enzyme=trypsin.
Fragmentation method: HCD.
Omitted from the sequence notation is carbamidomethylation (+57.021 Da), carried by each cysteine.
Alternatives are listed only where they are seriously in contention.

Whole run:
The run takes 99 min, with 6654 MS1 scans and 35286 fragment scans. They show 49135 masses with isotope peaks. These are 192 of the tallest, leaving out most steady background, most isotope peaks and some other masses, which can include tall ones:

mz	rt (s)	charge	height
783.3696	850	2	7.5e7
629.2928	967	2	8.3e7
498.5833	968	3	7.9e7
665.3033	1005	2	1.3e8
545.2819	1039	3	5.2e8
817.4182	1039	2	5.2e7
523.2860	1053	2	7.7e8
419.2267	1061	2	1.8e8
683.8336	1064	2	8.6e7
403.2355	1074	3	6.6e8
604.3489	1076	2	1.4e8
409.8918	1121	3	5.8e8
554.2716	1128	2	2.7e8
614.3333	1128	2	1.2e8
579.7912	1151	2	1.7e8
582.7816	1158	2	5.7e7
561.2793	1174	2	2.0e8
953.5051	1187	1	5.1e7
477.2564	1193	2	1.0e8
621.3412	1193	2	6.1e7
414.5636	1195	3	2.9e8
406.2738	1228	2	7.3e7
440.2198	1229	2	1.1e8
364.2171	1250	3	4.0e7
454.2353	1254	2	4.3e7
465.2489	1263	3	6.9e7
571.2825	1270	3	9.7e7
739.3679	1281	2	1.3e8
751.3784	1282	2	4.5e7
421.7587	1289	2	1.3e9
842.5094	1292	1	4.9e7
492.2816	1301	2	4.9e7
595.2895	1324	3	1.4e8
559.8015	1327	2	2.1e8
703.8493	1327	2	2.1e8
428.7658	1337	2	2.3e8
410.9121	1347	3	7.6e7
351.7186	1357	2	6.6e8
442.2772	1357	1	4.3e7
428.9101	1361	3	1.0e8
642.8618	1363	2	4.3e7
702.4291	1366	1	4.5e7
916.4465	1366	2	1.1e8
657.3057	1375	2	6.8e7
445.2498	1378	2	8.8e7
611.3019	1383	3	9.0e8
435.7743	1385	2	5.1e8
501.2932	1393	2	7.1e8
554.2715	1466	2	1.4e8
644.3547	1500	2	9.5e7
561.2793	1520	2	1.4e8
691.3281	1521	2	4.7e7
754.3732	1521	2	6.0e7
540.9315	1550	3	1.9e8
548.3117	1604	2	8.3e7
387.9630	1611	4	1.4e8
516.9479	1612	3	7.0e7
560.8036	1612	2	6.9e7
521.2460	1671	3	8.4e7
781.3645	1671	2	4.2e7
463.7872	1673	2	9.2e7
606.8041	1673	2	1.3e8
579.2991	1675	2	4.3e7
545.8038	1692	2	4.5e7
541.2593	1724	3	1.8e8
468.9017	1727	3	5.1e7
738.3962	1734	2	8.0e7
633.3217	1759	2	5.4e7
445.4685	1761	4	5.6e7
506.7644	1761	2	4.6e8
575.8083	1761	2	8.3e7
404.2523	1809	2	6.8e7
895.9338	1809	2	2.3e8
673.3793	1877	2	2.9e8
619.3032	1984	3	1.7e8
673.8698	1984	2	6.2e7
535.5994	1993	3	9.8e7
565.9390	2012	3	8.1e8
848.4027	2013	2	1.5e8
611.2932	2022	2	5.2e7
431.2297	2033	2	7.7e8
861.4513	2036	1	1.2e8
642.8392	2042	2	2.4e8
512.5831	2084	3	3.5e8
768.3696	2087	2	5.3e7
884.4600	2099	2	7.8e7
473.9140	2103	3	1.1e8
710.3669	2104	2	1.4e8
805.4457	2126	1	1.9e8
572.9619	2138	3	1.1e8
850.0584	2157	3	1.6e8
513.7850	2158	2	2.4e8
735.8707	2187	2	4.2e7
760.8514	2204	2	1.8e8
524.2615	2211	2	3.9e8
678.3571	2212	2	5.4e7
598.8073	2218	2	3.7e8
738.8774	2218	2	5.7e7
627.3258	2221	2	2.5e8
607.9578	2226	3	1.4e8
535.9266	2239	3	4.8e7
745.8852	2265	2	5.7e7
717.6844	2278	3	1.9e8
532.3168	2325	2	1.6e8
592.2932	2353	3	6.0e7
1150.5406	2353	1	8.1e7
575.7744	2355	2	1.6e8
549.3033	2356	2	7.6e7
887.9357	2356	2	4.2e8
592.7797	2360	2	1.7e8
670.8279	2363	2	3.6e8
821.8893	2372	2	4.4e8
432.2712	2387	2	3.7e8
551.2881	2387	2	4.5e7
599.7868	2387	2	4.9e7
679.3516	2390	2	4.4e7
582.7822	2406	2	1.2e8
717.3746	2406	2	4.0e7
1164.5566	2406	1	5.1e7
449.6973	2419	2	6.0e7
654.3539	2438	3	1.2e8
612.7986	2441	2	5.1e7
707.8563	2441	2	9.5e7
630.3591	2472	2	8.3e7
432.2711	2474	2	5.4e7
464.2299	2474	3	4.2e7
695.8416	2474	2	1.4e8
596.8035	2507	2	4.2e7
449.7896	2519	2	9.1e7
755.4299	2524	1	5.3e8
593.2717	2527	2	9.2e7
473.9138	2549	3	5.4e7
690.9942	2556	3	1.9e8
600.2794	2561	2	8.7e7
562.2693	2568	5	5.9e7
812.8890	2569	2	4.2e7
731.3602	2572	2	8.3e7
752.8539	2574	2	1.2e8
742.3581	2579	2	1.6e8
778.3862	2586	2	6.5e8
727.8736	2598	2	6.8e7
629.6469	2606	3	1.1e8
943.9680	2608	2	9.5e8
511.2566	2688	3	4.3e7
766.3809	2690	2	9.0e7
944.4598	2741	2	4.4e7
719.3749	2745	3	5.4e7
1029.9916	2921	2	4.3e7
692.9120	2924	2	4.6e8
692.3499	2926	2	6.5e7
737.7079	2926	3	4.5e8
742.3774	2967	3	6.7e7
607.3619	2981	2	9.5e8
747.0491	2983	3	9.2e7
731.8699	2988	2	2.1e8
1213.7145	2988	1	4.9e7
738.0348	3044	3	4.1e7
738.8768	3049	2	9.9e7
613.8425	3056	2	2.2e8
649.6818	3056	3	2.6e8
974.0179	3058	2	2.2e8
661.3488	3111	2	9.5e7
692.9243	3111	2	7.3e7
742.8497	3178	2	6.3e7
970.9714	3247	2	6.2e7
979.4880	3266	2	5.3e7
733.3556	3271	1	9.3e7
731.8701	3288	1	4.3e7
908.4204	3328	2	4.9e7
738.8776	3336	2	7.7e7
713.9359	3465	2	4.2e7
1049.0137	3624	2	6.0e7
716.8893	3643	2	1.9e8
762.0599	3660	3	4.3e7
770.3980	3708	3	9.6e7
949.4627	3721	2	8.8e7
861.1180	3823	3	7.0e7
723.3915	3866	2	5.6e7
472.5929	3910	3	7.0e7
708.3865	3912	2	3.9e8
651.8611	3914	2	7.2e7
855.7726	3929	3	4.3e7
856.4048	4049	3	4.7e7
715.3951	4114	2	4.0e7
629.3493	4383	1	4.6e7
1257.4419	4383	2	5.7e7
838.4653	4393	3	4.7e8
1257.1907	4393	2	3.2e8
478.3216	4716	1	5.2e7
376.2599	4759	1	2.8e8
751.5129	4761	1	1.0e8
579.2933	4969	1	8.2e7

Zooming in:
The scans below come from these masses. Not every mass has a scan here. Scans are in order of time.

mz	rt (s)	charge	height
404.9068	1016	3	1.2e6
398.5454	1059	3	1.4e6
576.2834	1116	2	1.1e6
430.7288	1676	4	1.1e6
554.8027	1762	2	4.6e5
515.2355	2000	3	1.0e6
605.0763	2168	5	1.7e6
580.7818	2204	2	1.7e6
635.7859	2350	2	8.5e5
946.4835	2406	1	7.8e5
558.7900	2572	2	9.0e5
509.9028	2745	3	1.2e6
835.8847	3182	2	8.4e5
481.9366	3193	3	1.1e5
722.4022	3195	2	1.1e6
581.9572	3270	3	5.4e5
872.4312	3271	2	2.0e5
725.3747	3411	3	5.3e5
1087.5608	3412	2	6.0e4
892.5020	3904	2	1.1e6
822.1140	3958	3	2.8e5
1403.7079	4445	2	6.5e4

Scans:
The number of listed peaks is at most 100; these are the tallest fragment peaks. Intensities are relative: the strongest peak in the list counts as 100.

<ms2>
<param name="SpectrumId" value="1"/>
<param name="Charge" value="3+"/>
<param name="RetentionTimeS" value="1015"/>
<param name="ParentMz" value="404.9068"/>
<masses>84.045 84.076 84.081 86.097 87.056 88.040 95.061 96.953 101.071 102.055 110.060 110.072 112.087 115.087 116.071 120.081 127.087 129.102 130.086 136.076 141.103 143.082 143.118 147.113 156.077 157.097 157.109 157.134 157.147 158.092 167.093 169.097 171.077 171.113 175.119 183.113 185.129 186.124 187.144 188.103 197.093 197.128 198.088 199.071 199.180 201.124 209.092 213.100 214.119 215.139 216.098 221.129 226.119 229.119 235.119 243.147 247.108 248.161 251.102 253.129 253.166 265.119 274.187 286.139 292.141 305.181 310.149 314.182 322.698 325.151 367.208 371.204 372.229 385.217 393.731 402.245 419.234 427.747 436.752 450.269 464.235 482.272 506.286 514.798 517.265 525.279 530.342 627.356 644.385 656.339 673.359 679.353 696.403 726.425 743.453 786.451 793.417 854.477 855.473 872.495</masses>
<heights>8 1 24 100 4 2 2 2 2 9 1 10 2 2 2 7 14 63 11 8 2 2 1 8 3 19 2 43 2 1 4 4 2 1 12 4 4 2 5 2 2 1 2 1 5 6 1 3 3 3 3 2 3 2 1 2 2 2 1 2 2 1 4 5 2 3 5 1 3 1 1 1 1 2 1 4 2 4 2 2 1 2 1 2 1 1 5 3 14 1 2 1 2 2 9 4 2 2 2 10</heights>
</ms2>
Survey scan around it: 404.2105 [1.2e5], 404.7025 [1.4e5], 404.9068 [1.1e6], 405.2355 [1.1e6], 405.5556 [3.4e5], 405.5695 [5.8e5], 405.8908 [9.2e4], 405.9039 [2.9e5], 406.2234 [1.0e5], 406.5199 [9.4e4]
Top candidate: AIGVEVNKQVR
P(correct): 0.99
Fragment matches:
  84.05 immonium E-H2O
  84.08 immonium K-NH3
  86.10 immonium L/I
  87.06 immonium N
  101.07 immonium Q
  102.06 immonium E
  112.09 immonium R-NH3
  129.10 int. GV-CO
  143.12 int. IG-CO
  157.10 int. GV
  157.11 y1-H2O
  157.13 a2
  158.09 y1-NH3
  171.11 int. IG
  175.12 y1
  185.13 b2
  201.12 int. VE-CO
  229.12 int. VE
  243.15 int. NK
  274.19 y2
  286.14 int. GVE
  314.18 y5-NH3 2+
  322.70 y5 2+
  371.20 int. NKQ
  372.23 y6 2+
  385.22 y3-NH3
  402.25 y3
  427.75 y7-H2O 2+
  436.75 y7 2+
  506.29 y9-NH3 2+
  514.80 y9 2+
  530.34 y4
  627.36 y5-NH3
  644.39 y5
  726.43 y6-NH3
  743.45 y6
  854.48 y7-H2O
  855.47 y7-NH3
  872.50 y7
Probably co-isolated: VNTLIRPDGTK (3+), giving y1 147.11, b2 214.12, y2 248.16, y3 305.18, y5 517.27, y6 673.36, y7 786.45

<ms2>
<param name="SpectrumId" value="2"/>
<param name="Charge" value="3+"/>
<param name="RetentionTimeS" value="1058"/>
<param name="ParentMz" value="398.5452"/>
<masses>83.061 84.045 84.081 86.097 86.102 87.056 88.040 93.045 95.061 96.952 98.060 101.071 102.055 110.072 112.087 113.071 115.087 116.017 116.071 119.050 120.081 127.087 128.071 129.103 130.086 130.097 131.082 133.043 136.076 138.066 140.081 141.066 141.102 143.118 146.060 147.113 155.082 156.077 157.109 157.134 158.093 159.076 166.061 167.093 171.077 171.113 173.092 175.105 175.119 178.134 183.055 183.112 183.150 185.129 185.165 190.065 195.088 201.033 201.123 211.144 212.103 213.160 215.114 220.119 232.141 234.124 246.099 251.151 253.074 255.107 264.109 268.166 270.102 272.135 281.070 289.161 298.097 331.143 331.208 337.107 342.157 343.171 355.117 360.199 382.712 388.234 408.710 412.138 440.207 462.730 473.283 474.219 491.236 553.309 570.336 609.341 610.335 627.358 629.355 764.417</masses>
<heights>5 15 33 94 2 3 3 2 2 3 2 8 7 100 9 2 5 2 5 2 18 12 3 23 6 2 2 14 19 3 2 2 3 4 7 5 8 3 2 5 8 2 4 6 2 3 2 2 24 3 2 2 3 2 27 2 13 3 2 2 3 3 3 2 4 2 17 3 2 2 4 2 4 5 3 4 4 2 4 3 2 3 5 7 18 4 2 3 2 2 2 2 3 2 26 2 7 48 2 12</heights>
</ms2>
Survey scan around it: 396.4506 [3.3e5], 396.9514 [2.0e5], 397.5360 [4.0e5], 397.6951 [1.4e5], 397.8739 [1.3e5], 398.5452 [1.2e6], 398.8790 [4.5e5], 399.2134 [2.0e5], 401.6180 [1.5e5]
Top candidate: VLGCHGPLANR
P(correct): 0.99
Fragment matches:
  86.10 immonium L/I
  87.06 immonium N
  110.07 immonium H
  112.09 immonium R-NH3
  127.09 int. GP-CO
  133.04 immonium C(cam)
  143.12 int. LG-CO
  155.08 int. GP
  157.11 y1-H2O
  157.13 int. LA-CO
  158.09 y1-NH3
  167.09 int. HG-CO
  171.11 int. LG
  175.12 y1
  183.15 int. PL-CO
  185.13 int. LA
  185.17 a2
  195.09 int. HG
  211.14 int. PL
  213.16 b2
  268.17 int. GPL
  270.10 int. CH-CO
  272.14 y2-NH3
  289.16 y2
  298.10 int. CH
  331.14 int. LGC
  343.17 y3-NH3
  355.12 int. GCH
  360.20 y3
  382.71 y7 2+
  408.71 b8-H2O 2+
  412.14 int. GCHG
  462.73 y8 2+
  473.28 y4
  491.24 y9 2+
  553.31 y5-NH3
  570.34 y5
  610.34 y6-NH3
  627.36 y6
  764.42 y7

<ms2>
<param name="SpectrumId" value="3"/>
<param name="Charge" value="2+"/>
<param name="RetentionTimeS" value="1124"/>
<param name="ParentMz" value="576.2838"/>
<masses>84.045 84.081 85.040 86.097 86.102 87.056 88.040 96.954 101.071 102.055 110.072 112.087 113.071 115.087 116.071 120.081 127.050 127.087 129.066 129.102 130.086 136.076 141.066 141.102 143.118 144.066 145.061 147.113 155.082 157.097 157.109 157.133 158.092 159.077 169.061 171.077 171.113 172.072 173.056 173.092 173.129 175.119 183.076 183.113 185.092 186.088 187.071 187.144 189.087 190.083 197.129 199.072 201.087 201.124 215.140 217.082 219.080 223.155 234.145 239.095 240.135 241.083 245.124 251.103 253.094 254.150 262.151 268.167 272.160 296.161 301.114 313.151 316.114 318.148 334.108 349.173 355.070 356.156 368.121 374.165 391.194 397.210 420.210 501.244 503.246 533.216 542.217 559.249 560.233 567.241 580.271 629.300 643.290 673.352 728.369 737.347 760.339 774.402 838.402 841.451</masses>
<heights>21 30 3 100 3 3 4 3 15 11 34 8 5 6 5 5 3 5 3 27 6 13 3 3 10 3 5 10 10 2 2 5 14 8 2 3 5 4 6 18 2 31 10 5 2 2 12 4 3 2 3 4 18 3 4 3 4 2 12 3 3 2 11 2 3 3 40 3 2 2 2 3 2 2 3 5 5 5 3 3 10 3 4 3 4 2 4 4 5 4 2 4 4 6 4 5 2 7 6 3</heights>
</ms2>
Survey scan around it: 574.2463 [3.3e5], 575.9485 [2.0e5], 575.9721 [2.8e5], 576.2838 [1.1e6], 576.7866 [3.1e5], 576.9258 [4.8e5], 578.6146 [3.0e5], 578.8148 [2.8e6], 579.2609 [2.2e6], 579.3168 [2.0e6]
Top candidate: EAITGIM[Oxidation]ADSK
P(correct): 0.99
Fragment matches:
  84.05 immonium E-H2O
  84.08 immonium K-NH3
  86.10 immonium L/I
  88.04 immonium D
  102.06 a1
  129.10 y1-H2O
  130.09 y1-NH3
  147.11 y1
  173.09 a2
  183.08 b2-H2O
  201.09 b2
  234.15 y2
  254.15 int. ITG-H2O
  272.16 int. ITG
  296.16 b3-H2O
  318.15 int. GIM[Oxidation]
  334.11 int. M[Oxidation]AD
  349.17 y3
  397.21 b4-H2O
  420.21 y4
  503.25 y10-NH3 2+
  567.24 y5
  673.35 y7-CH4SO
  737.35 y7
  774.40 y8-CH4SO
  838.40 y8

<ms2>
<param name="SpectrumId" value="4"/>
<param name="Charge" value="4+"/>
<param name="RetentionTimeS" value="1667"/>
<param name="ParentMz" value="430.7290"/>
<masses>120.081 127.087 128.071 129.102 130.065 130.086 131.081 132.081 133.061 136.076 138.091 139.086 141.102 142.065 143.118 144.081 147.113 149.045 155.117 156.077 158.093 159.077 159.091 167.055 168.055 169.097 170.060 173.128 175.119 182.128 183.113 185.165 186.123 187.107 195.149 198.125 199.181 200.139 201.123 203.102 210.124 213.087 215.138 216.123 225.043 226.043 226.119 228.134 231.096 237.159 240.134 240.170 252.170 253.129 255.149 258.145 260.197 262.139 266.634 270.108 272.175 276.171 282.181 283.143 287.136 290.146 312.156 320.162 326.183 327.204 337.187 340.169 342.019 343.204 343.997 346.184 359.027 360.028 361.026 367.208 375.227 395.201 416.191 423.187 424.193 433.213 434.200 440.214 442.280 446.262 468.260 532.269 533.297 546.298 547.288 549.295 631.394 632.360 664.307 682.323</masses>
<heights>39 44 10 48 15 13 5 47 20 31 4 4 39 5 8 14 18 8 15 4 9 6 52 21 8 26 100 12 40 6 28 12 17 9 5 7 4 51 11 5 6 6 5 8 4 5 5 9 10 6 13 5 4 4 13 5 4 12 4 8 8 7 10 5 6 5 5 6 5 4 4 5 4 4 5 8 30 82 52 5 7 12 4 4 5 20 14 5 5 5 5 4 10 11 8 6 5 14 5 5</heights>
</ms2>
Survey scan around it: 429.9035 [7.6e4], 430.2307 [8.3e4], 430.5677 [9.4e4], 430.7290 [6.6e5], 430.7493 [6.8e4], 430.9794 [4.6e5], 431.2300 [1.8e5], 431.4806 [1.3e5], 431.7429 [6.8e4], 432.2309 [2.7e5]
Top candidate: none found

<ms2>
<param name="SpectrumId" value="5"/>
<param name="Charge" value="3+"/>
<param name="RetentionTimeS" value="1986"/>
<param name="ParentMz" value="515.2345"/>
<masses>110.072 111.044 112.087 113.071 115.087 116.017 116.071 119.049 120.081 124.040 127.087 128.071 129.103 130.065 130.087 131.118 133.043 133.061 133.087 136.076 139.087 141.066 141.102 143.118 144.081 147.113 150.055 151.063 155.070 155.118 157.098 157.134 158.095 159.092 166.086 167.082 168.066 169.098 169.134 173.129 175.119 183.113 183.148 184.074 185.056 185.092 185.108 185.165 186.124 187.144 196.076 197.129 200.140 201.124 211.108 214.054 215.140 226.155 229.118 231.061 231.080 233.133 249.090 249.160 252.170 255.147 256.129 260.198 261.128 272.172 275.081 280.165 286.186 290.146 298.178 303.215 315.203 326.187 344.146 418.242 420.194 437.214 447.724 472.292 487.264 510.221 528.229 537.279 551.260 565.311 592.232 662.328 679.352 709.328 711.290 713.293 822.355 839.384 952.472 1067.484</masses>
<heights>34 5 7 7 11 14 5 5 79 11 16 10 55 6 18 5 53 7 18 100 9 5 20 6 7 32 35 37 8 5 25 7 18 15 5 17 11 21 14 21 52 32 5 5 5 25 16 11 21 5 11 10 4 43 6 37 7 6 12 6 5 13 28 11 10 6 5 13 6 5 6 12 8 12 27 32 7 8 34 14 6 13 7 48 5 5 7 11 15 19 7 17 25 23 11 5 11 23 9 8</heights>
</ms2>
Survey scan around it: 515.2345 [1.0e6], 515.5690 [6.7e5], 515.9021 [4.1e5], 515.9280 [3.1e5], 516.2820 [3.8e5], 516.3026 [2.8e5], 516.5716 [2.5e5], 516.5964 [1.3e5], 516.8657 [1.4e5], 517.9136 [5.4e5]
Top candidate: TM[Oxidation]LDDLCNFDRK
P(correct): 0.99
Fragment matches:
  112.09 immonium R-NH3
  120.08 immonium F
  129.10 y1-H2O
  130.09 y1-NH3
  133.04 immonium C(cam)
  147.11 y1
  185.09 b2-CH4SO
  231.08 b2-H2O
  249.09 b2
  286.19 y2-NH3
  298.18 b3-CH4SO
  303.22 y2
  344.15 int. LDD
  418.24 y3
  420.19 y6 2+
  528.23 b5-CH4SO
  565.31 y4
  592.23 b5
  662.33 y5-NH3
  679.35 y5
  822.36 y6-NH3
  839.38 y6
  952.47 y7

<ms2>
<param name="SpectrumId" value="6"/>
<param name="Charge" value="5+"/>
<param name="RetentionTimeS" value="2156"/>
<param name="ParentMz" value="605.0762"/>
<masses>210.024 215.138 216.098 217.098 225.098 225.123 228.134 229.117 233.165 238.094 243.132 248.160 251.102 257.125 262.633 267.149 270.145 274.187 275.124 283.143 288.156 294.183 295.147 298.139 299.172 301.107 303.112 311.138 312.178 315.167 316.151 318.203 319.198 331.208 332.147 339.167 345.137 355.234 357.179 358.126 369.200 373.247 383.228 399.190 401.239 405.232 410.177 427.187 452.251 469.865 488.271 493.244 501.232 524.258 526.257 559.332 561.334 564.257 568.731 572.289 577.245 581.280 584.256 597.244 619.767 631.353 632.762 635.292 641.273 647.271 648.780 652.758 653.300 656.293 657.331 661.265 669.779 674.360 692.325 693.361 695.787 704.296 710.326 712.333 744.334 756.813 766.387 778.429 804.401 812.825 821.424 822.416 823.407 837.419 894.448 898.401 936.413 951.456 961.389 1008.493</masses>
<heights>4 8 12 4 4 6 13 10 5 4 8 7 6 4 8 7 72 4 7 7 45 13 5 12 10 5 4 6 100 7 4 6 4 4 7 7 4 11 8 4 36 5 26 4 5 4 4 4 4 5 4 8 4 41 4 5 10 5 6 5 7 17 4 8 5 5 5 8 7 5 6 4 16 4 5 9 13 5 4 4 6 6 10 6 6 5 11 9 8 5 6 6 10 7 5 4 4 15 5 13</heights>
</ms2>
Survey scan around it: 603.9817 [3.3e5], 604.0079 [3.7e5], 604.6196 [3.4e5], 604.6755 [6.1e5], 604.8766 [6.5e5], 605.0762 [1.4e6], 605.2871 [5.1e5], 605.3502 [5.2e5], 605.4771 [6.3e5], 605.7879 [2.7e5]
Top candidate: unassigned

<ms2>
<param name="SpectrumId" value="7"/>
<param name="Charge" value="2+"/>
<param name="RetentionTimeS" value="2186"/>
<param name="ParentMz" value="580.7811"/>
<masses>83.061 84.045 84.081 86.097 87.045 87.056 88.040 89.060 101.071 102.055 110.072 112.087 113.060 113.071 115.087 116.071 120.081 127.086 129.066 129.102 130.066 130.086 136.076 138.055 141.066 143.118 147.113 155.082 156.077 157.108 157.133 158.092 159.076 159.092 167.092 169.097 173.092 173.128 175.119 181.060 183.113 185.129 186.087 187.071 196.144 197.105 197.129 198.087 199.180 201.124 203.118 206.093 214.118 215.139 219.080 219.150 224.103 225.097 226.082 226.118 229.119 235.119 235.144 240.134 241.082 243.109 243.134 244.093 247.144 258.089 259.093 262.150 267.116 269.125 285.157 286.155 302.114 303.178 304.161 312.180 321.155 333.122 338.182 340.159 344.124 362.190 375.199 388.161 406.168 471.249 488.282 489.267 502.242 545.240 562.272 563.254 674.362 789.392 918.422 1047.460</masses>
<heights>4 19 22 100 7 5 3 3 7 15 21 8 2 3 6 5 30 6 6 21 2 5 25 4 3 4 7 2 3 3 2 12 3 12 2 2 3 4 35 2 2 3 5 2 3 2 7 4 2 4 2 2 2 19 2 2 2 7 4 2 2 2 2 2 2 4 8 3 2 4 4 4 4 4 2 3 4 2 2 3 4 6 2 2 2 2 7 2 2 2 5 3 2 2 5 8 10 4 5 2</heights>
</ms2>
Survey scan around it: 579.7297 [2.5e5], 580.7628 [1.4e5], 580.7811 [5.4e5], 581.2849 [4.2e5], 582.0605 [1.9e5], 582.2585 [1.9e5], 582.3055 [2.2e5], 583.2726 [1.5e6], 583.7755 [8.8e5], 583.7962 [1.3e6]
Top candidate: LEEDWIAER
P(correct): 0.99
Fragment matches:
  84.05 immonium E-H2O
  86.10 immonium L/I
  88.04 immonium D
  102.06 immonium E
  112.09 immonium R-NH3
  157.11 y1-H2O
  158.09 y1-NH3
  159.09 immonium W
  175.12 y1
  215.14 a2
  243.13 b2
  304.16 y2
  375.20 y3
  488.28 y4
  674.36 y5
  789.39 y6

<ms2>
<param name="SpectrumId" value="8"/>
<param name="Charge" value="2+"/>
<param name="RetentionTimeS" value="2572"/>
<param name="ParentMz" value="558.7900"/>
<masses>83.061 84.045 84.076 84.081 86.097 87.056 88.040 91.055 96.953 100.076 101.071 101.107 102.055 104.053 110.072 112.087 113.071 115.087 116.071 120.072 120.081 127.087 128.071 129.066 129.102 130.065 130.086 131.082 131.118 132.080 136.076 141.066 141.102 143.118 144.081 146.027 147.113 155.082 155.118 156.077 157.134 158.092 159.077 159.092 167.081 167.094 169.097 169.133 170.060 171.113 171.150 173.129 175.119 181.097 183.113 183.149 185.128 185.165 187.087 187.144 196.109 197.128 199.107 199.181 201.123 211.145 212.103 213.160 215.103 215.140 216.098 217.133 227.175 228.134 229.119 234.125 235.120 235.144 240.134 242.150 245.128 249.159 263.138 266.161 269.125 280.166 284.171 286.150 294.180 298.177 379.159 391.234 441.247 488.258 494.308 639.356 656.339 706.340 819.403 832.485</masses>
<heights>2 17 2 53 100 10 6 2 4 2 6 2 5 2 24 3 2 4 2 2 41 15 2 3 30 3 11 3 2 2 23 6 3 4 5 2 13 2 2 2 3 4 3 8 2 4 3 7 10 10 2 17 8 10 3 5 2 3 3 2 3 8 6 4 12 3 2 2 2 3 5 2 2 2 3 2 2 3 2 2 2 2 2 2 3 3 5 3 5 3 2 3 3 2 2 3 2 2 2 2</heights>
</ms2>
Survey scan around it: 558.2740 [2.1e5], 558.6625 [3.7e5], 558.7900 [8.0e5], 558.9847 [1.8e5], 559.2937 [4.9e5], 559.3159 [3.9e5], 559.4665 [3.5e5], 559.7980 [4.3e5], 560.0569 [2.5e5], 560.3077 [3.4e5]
Top candidate: PTVYTNFFK
P(correct): 0.75
Competing matches: something unlisted [0.25]
Fragment matches:
  84.08 immonium K-NH3
  87.06 immonium N
  101.11 immonium K
  120.08 immonium F
  129.10 y1-H2O
  130.09 y1-NH3
  136.08 immonium Y
  147.11 y1
  171.11 a2
  181.10 b2-H2O
  199.11 b2
  280.17 b3-H2O
  294.18 y2
  298.18 b3
  379.16 int. YTN
  441.25 y3
  656.34 y5
  819.40 y6

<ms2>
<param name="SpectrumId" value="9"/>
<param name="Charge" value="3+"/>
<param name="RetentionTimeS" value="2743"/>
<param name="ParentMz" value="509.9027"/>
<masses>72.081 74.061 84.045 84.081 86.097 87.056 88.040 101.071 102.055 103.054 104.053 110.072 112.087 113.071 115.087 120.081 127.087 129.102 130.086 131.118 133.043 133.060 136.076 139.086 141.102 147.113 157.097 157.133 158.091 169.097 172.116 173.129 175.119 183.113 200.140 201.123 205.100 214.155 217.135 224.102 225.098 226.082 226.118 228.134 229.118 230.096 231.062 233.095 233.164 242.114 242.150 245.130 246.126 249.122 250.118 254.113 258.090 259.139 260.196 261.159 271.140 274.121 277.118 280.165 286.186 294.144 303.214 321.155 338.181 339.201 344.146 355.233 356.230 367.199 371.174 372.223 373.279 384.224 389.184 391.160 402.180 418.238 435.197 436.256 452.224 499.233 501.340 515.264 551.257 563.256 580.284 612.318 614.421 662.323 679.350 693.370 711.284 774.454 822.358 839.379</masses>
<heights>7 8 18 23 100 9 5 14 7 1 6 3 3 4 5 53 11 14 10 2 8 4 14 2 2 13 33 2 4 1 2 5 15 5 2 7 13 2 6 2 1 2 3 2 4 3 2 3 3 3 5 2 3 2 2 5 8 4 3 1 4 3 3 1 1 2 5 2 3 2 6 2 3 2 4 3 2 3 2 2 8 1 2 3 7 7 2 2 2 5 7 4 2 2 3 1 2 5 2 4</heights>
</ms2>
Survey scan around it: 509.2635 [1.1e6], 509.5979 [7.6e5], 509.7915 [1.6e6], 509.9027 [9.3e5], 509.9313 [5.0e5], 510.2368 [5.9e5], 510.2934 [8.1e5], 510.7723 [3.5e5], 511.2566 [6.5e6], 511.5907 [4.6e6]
Compared with scan 5, the neutral mass is about 16.00 Da lighter. Recurring here: scan 5's y1, y2, y3, y5 and y6. Moved by the same mass: that scan's b2 to 233.10.
Top candidate: TMLDDLCNFDRK
P(correct): 0.99
Fragment matches:
  74.06 y1 2+
  84.08 immonium K-NH3
  86.10 immonium L/I
  87.06 immonium N
  88.04 immonium D
  104.05 immonium M
  112.09 immonium R-NH3
  120.08 immonium F
  129.10 y1-H2O
  130.09 y1-NH3
  133.04 immonium C(cam)
  147.11 y1
  205.10 a2
  233.10 b2
  286.19 y2-NH3
  303.21 y2
  344.15 int. LDD
  418.24 y3
  662.32 y5-NH3
  679.35 y5
  822.36 y6-NH3
  839.38 y6
Probably co-isolated: FPCIQIIK (2+), giving b2 245.13, y2 260.20, y3 373.28, y4 501.34, y5 614.42, y6 774.45

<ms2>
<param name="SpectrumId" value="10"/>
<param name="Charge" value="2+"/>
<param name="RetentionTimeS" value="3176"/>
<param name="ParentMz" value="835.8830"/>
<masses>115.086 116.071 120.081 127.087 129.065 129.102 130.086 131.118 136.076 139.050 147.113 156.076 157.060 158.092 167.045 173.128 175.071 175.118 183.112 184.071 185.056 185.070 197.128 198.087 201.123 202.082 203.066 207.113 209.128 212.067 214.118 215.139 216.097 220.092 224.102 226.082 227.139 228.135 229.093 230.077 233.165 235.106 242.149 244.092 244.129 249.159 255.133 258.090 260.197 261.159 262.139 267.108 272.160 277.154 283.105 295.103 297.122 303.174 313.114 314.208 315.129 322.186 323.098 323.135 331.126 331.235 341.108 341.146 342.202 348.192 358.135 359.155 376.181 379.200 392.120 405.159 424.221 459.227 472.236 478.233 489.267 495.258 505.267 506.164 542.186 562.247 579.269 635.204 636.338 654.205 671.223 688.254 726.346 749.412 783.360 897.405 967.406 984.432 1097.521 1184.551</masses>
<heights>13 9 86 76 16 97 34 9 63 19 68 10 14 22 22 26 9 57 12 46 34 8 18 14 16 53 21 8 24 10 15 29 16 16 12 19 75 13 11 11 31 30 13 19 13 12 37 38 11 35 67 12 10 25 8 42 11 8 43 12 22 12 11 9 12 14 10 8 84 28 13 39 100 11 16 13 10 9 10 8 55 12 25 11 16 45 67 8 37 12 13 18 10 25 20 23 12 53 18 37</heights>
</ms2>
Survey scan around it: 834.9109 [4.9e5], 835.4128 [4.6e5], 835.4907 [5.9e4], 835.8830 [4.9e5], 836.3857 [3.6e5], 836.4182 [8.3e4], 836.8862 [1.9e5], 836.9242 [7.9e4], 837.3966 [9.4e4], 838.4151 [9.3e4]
Top candidate: [Formyl]-SSQNNEAYLFINDK
P(correct): 0.65
Competing matches: S[Formyl]SQNNEAYLFINDK [0.10]; SS[Formyl]QNNEAYLFINDK [0.10]
These differ only in where the modification sits.
Fragment matches for the first candidate:
  120.08 immonium F
  129.10 y1-H2O
  130.09 y1-NH3
  136.08 immonium Y
  147.11 y1
  175.07 a2
  185.06 b2-H2O
  203.07 b2
  244.13 y2-H2O
  262.14 y2
  313.11 b3-H2O
  315.13 int. NEA
  331.13 b3
  348.19 int. AYL
  358.14 int. NNE
  359.16 y3-NH3
  376.18 y3
  424.22 int. YLF
  472.24 y4-NH3
  489.27 y4
  495.26 int. AYLF
  542.19 b5-NH3
  636.34 y5
  671.22 b6-NH3
  688.25 b6
  726.35 y12-NH3 2+
  749.41 y6

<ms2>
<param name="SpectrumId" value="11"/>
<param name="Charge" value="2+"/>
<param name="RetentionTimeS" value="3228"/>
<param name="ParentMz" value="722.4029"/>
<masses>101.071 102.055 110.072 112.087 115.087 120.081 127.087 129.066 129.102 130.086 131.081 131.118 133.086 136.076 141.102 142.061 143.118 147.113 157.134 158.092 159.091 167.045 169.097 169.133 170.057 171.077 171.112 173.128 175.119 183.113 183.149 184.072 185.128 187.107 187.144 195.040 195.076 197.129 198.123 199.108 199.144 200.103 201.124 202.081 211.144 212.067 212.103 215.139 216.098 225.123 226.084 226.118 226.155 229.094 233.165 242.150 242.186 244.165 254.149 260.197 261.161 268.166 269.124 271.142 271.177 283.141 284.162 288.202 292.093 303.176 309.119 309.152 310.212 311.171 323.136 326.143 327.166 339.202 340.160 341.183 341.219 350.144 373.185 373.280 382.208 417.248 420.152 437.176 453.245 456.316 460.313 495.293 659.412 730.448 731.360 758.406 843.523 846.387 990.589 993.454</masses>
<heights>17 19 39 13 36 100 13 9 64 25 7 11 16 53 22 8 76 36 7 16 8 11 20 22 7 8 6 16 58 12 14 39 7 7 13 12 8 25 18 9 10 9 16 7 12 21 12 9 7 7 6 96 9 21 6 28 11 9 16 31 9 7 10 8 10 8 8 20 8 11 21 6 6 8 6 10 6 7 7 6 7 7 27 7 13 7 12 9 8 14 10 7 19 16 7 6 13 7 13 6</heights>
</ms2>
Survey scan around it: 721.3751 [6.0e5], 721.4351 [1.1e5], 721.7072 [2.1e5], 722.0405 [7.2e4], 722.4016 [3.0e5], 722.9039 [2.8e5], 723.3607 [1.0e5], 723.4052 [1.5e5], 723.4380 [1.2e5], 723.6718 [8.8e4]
Top candidate: NNPQFLAGAASILK
P(correct): 0.99
Fragment matches:
  101.07 immonium Q
  120.08 immonium F
  129.10 y1-H2O
  130.09 y1-NH3
  147.11 y1
  200.10 int. AGA
  212.07 b2-NH3
  229.09 b2
  242.15 int. LAG
  242.19 y2-H2O
  260.20 y2
  271.14 int. AGAA
  309.12 b3-NH3
  326.14 b3
  340.16 int. NPQ
  373.19 int. PQF
  373.28 y3
  437.18 b4-NH3
  460.31 y4
  659.41 y7
  730.45 y8
  843.52 y9
  990.59 y10

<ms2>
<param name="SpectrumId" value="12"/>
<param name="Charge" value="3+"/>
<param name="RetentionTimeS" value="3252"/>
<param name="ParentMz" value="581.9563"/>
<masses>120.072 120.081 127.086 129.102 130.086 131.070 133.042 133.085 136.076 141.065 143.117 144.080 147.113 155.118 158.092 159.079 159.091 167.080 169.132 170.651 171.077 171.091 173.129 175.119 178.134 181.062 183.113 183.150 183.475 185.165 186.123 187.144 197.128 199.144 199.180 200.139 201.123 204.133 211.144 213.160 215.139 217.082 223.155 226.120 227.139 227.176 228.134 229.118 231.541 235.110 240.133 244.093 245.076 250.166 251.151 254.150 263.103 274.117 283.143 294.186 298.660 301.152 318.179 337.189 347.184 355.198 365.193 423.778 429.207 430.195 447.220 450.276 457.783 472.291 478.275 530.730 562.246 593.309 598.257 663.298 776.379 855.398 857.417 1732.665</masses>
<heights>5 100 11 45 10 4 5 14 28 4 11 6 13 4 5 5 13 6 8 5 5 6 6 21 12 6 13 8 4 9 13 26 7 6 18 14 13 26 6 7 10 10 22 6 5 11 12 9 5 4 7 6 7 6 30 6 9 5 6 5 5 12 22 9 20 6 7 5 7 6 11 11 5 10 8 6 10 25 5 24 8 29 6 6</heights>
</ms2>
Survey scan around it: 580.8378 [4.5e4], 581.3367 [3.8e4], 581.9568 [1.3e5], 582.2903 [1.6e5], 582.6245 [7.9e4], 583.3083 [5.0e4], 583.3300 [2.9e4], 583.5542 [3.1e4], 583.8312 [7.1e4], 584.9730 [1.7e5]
Top candidate: HLNLDFDLITDENGK
P(correct): 0.99
Fragment matches:
  120.08 immonium F
  129.10 y1-H2O
  130.09 y1-NH3
  147.11 y1
  186.12 y2-H2O
  187.14 int. IT-CO
  197.13 int. IT-H2O
  199.18 int. LI-CO
  200.14 int. LN-CO
  201.12 int. LD-CO
  204.13 y2
  215.14 int. IT
  217.08 int. TD
  223.16 a2
  227.18 int. LI
  228.13 int. LN
  229.12 int. LD
  235.11 int. DF-CO
  244.09 int. EN
  245.08 int. DE
  251.15 b2
  263.10 int. DF
  301.15 y3-NH3
  318.18 y3
  347.18 b3-H2O
  365.19 b3
  429.21 y4-H2O
  430.20 y4-NH3
  447.22 y4
  478.28 b4
  562.25 y5
  593.31 b5
  663.30 y6
  776.38 y7
  855.40 b7

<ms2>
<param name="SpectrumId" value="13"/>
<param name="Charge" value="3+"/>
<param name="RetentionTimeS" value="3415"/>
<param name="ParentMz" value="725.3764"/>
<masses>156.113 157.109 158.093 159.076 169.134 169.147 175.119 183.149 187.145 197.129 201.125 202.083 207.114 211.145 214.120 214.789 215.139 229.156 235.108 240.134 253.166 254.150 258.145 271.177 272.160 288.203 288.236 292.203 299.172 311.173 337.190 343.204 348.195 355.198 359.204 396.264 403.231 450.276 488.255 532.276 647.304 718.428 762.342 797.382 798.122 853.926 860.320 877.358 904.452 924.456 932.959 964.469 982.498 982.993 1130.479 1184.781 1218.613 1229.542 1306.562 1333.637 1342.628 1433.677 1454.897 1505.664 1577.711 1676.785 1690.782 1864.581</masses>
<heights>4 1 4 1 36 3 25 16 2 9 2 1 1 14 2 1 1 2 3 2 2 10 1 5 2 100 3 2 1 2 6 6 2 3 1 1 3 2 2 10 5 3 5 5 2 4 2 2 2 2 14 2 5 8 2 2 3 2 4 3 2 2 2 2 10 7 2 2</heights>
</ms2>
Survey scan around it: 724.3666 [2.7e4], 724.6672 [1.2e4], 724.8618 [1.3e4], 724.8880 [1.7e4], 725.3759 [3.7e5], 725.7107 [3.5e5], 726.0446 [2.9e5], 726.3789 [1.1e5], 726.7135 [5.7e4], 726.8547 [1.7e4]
Top candidate: LPVGTIAYLVNRDDDEDLR
P(correct): 0.99
Fragment matches:
  157.11 y1-H2O
  158.09 y1-NH3
  159.08 int. GT
  169.13 int. PV-CO
  175.12 y1
  183.15 a2
  187.15 int. TI-CO
  197.13 int. PV
  207.11 int. AY-CO
  211.15 b2
  214.12 int. VN
  215.14 int. TI
  235.11 int. AY
  240.13 int. VGT-H2O
  254.15 int. PVG
  258.15 int. VGT
  271.18 y2-NH3
  272.16 int. GTI
  288.20 y2
  292.20 b3-H2O
  348.20 int. IAY
  355.20 int. PVGT
  403.23 y3
  450.28 b5-H2O
  532.28 y4
  647.30 y5
  797.38 y13 2+
  853.93 y14 2+
  877.36 y7
  904.45 y15 2+
  932.96 y16 2+
  982.50 y17 2+
  982.99 y17 2+ M+1
  1130.48 y9-NH3
  1229.54 y10-NH3
  1342.63 y11-NH3

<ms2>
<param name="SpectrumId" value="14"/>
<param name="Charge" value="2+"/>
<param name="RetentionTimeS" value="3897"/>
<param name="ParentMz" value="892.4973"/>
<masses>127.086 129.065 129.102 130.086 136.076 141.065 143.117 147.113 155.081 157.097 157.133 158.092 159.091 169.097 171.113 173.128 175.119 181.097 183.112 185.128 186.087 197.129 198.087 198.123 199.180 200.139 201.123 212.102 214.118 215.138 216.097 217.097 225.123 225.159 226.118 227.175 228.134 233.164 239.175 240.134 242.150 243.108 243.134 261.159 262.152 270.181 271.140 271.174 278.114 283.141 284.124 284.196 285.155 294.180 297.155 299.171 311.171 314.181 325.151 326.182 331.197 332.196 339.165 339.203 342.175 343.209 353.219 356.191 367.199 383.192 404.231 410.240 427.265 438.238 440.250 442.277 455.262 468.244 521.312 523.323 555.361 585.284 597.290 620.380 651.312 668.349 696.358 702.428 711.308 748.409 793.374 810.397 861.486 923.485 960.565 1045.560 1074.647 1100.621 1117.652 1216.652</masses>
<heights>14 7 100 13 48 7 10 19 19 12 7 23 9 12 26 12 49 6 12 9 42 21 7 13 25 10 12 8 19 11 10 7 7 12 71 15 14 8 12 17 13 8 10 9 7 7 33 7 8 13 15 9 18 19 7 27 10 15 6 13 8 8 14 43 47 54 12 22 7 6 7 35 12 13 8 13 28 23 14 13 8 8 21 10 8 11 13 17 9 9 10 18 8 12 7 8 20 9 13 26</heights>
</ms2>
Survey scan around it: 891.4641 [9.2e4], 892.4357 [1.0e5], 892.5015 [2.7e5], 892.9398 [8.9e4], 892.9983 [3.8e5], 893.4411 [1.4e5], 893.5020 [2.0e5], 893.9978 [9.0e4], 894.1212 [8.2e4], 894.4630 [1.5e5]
Top candidate: IGVNAIPQIEEVNIFK
P(correct): 0.85
Competing matches: something unlisted [0.15]
Fragment matches:
  129.10 y1-H2O
  130.09 y1-NH3
  143.12 a2
  147.11 y1
  171.11 b2
  270.18 b3
  294.18 y2
  367.20 b4-NH3
  427.27 a5
  438.24 b5-NH3
  455.26 b5
  521.31 y4
  620.38 y5
  1216.65 y10

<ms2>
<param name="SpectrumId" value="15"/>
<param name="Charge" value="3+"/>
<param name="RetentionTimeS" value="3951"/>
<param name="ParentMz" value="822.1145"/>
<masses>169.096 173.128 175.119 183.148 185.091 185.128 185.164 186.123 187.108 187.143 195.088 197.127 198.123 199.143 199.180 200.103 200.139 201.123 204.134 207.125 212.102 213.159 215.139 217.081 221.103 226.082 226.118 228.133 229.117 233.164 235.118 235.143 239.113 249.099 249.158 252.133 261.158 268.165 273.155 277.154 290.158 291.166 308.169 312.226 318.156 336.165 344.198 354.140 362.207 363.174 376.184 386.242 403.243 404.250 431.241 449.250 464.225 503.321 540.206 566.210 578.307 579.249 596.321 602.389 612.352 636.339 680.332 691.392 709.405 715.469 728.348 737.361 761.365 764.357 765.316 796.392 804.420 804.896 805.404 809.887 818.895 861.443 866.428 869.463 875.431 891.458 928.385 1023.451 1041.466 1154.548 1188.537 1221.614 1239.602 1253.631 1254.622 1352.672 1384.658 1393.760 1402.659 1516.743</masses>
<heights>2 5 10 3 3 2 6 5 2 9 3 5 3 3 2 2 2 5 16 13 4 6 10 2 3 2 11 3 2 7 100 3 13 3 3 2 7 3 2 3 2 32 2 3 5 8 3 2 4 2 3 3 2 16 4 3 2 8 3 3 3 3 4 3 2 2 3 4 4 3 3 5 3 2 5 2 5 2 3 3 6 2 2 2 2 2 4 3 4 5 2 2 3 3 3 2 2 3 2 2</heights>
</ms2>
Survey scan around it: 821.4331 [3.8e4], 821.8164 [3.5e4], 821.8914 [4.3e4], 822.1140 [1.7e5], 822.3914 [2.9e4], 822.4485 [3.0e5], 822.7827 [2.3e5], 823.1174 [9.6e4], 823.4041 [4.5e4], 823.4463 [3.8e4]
Top candidate: PHTIFLPQHTDADYILVVLSGK
P(correct): 0.99
Fragment matches:
  173.13 int. LS-CO
  185.16 int. LV-CO
  186.12 y2-H2O
  187.11 y2-NH3
  187.14 int. TI-CO
  197.13 int. TI-H2O
  198.12 int. PQ-CO
  199.14 int. VV
  201.12 int. LS
  204.13 y2
  207.13 a2
  213.16 int. LV
  215.14 int. TI
  217.08 int. TD
  221.10 int. HT-H2O
  226.12 int. PQ
  233.16 int. IF-CO
  235.12 b2
  239.11 int. HT
  249.16 int. YI-CO
  261.16 int. IF
  273.16 y3-H2O
  277.15 int. YI
  291.17 y3
  308.17 a3
  312.23 int. LVV
  318.16 b3-H2O
  336.17 b3
  344.20 int. TIF-H2O
  354.14 int. HTD
  362.21 int. TIF
  386.24 y4-H2O
  404.25 y4
  431.24 b4-H2O
  449.25 b4
  464.23 int. PQHT
  503.32 y5
  578.31 b5-H2O
  579.25 int. PQHTD
  596.32 b5
  602.39 y6
  691.39 b6-H2O
  709.41 b6
  715.47 y7
  728.35 b13-H2O 2+
  737.36 b13 2+
  809.89 b14-H2O 2+
  818.90 b14 2+
  866.43 b15-H2O 2+
  869.46 y16-H2O 2+
  875.43 b15 2+
  1393.76 y13

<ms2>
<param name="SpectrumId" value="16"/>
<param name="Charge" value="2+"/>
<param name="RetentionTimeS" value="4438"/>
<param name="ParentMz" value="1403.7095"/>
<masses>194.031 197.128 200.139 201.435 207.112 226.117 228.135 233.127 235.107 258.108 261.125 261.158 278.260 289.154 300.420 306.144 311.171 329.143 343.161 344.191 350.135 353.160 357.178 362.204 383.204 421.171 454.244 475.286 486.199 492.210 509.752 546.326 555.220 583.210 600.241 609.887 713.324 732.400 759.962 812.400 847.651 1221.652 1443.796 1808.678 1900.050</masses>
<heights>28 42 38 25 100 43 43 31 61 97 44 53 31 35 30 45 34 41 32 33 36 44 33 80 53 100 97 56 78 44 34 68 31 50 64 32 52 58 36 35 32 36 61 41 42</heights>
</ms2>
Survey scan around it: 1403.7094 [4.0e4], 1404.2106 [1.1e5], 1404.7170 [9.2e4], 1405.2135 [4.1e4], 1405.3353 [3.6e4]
Top candidate: AYADAVPSWDNIVIAYEPVWAIGTGK
P(correct): 0.90
Fragment matches:
  207.11 a2
  235.11 b2
  258.11 int. ADA
  306.14 b3
  343.16 int. DNI
  344.19 y4-H2O
  350.14 int. YAD
  357.18 int. ADAV
  362.20 y4
  383.20 int. PVW
  421.17 b4
  454.24 int. PVWA
  475.29 y5
  486.20 int. PSWD
  492.21 b5
  546.33 y6
  600.24 int. PSWDN
  713.32 int. PSWDNI
  732.40 y7

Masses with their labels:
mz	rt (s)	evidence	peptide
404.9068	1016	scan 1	AIGVEVNKQVR
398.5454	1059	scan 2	VLGCHGPLANR
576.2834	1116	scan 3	EAITGIM[Oxidation]ADSK
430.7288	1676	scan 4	unknown
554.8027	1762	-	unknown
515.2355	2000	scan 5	TM[Oxidation]LDDLCNFDRK
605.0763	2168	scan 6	unknown
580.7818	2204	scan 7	LEEDWIAER
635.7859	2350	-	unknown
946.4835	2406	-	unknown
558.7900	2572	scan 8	PTVYTNFFK (uncertain)
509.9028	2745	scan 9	TMLDDLCNFDRK
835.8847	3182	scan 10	[Formyl]-SSQNNEAYLFINDK (site uncertain)
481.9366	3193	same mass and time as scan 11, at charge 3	NNPQFLAGAASILK
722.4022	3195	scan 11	NNPQFLAGAASILK
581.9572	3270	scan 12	HLNLDFDLITDENGK
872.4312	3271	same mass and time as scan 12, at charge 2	HLNLDFDLITDENGK
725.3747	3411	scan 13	LPVGTIAYLVNRDDDEDLR
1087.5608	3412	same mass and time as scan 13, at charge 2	LPVGTIAYLVNRDDDEDLR
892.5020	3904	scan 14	IGVNAIPQIEEVNIFK
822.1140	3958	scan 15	PHTIFLPQHTDADYILVVLSGK
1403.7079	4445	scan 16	AYADAVPSWDNIVIAYEPVWAIGTGK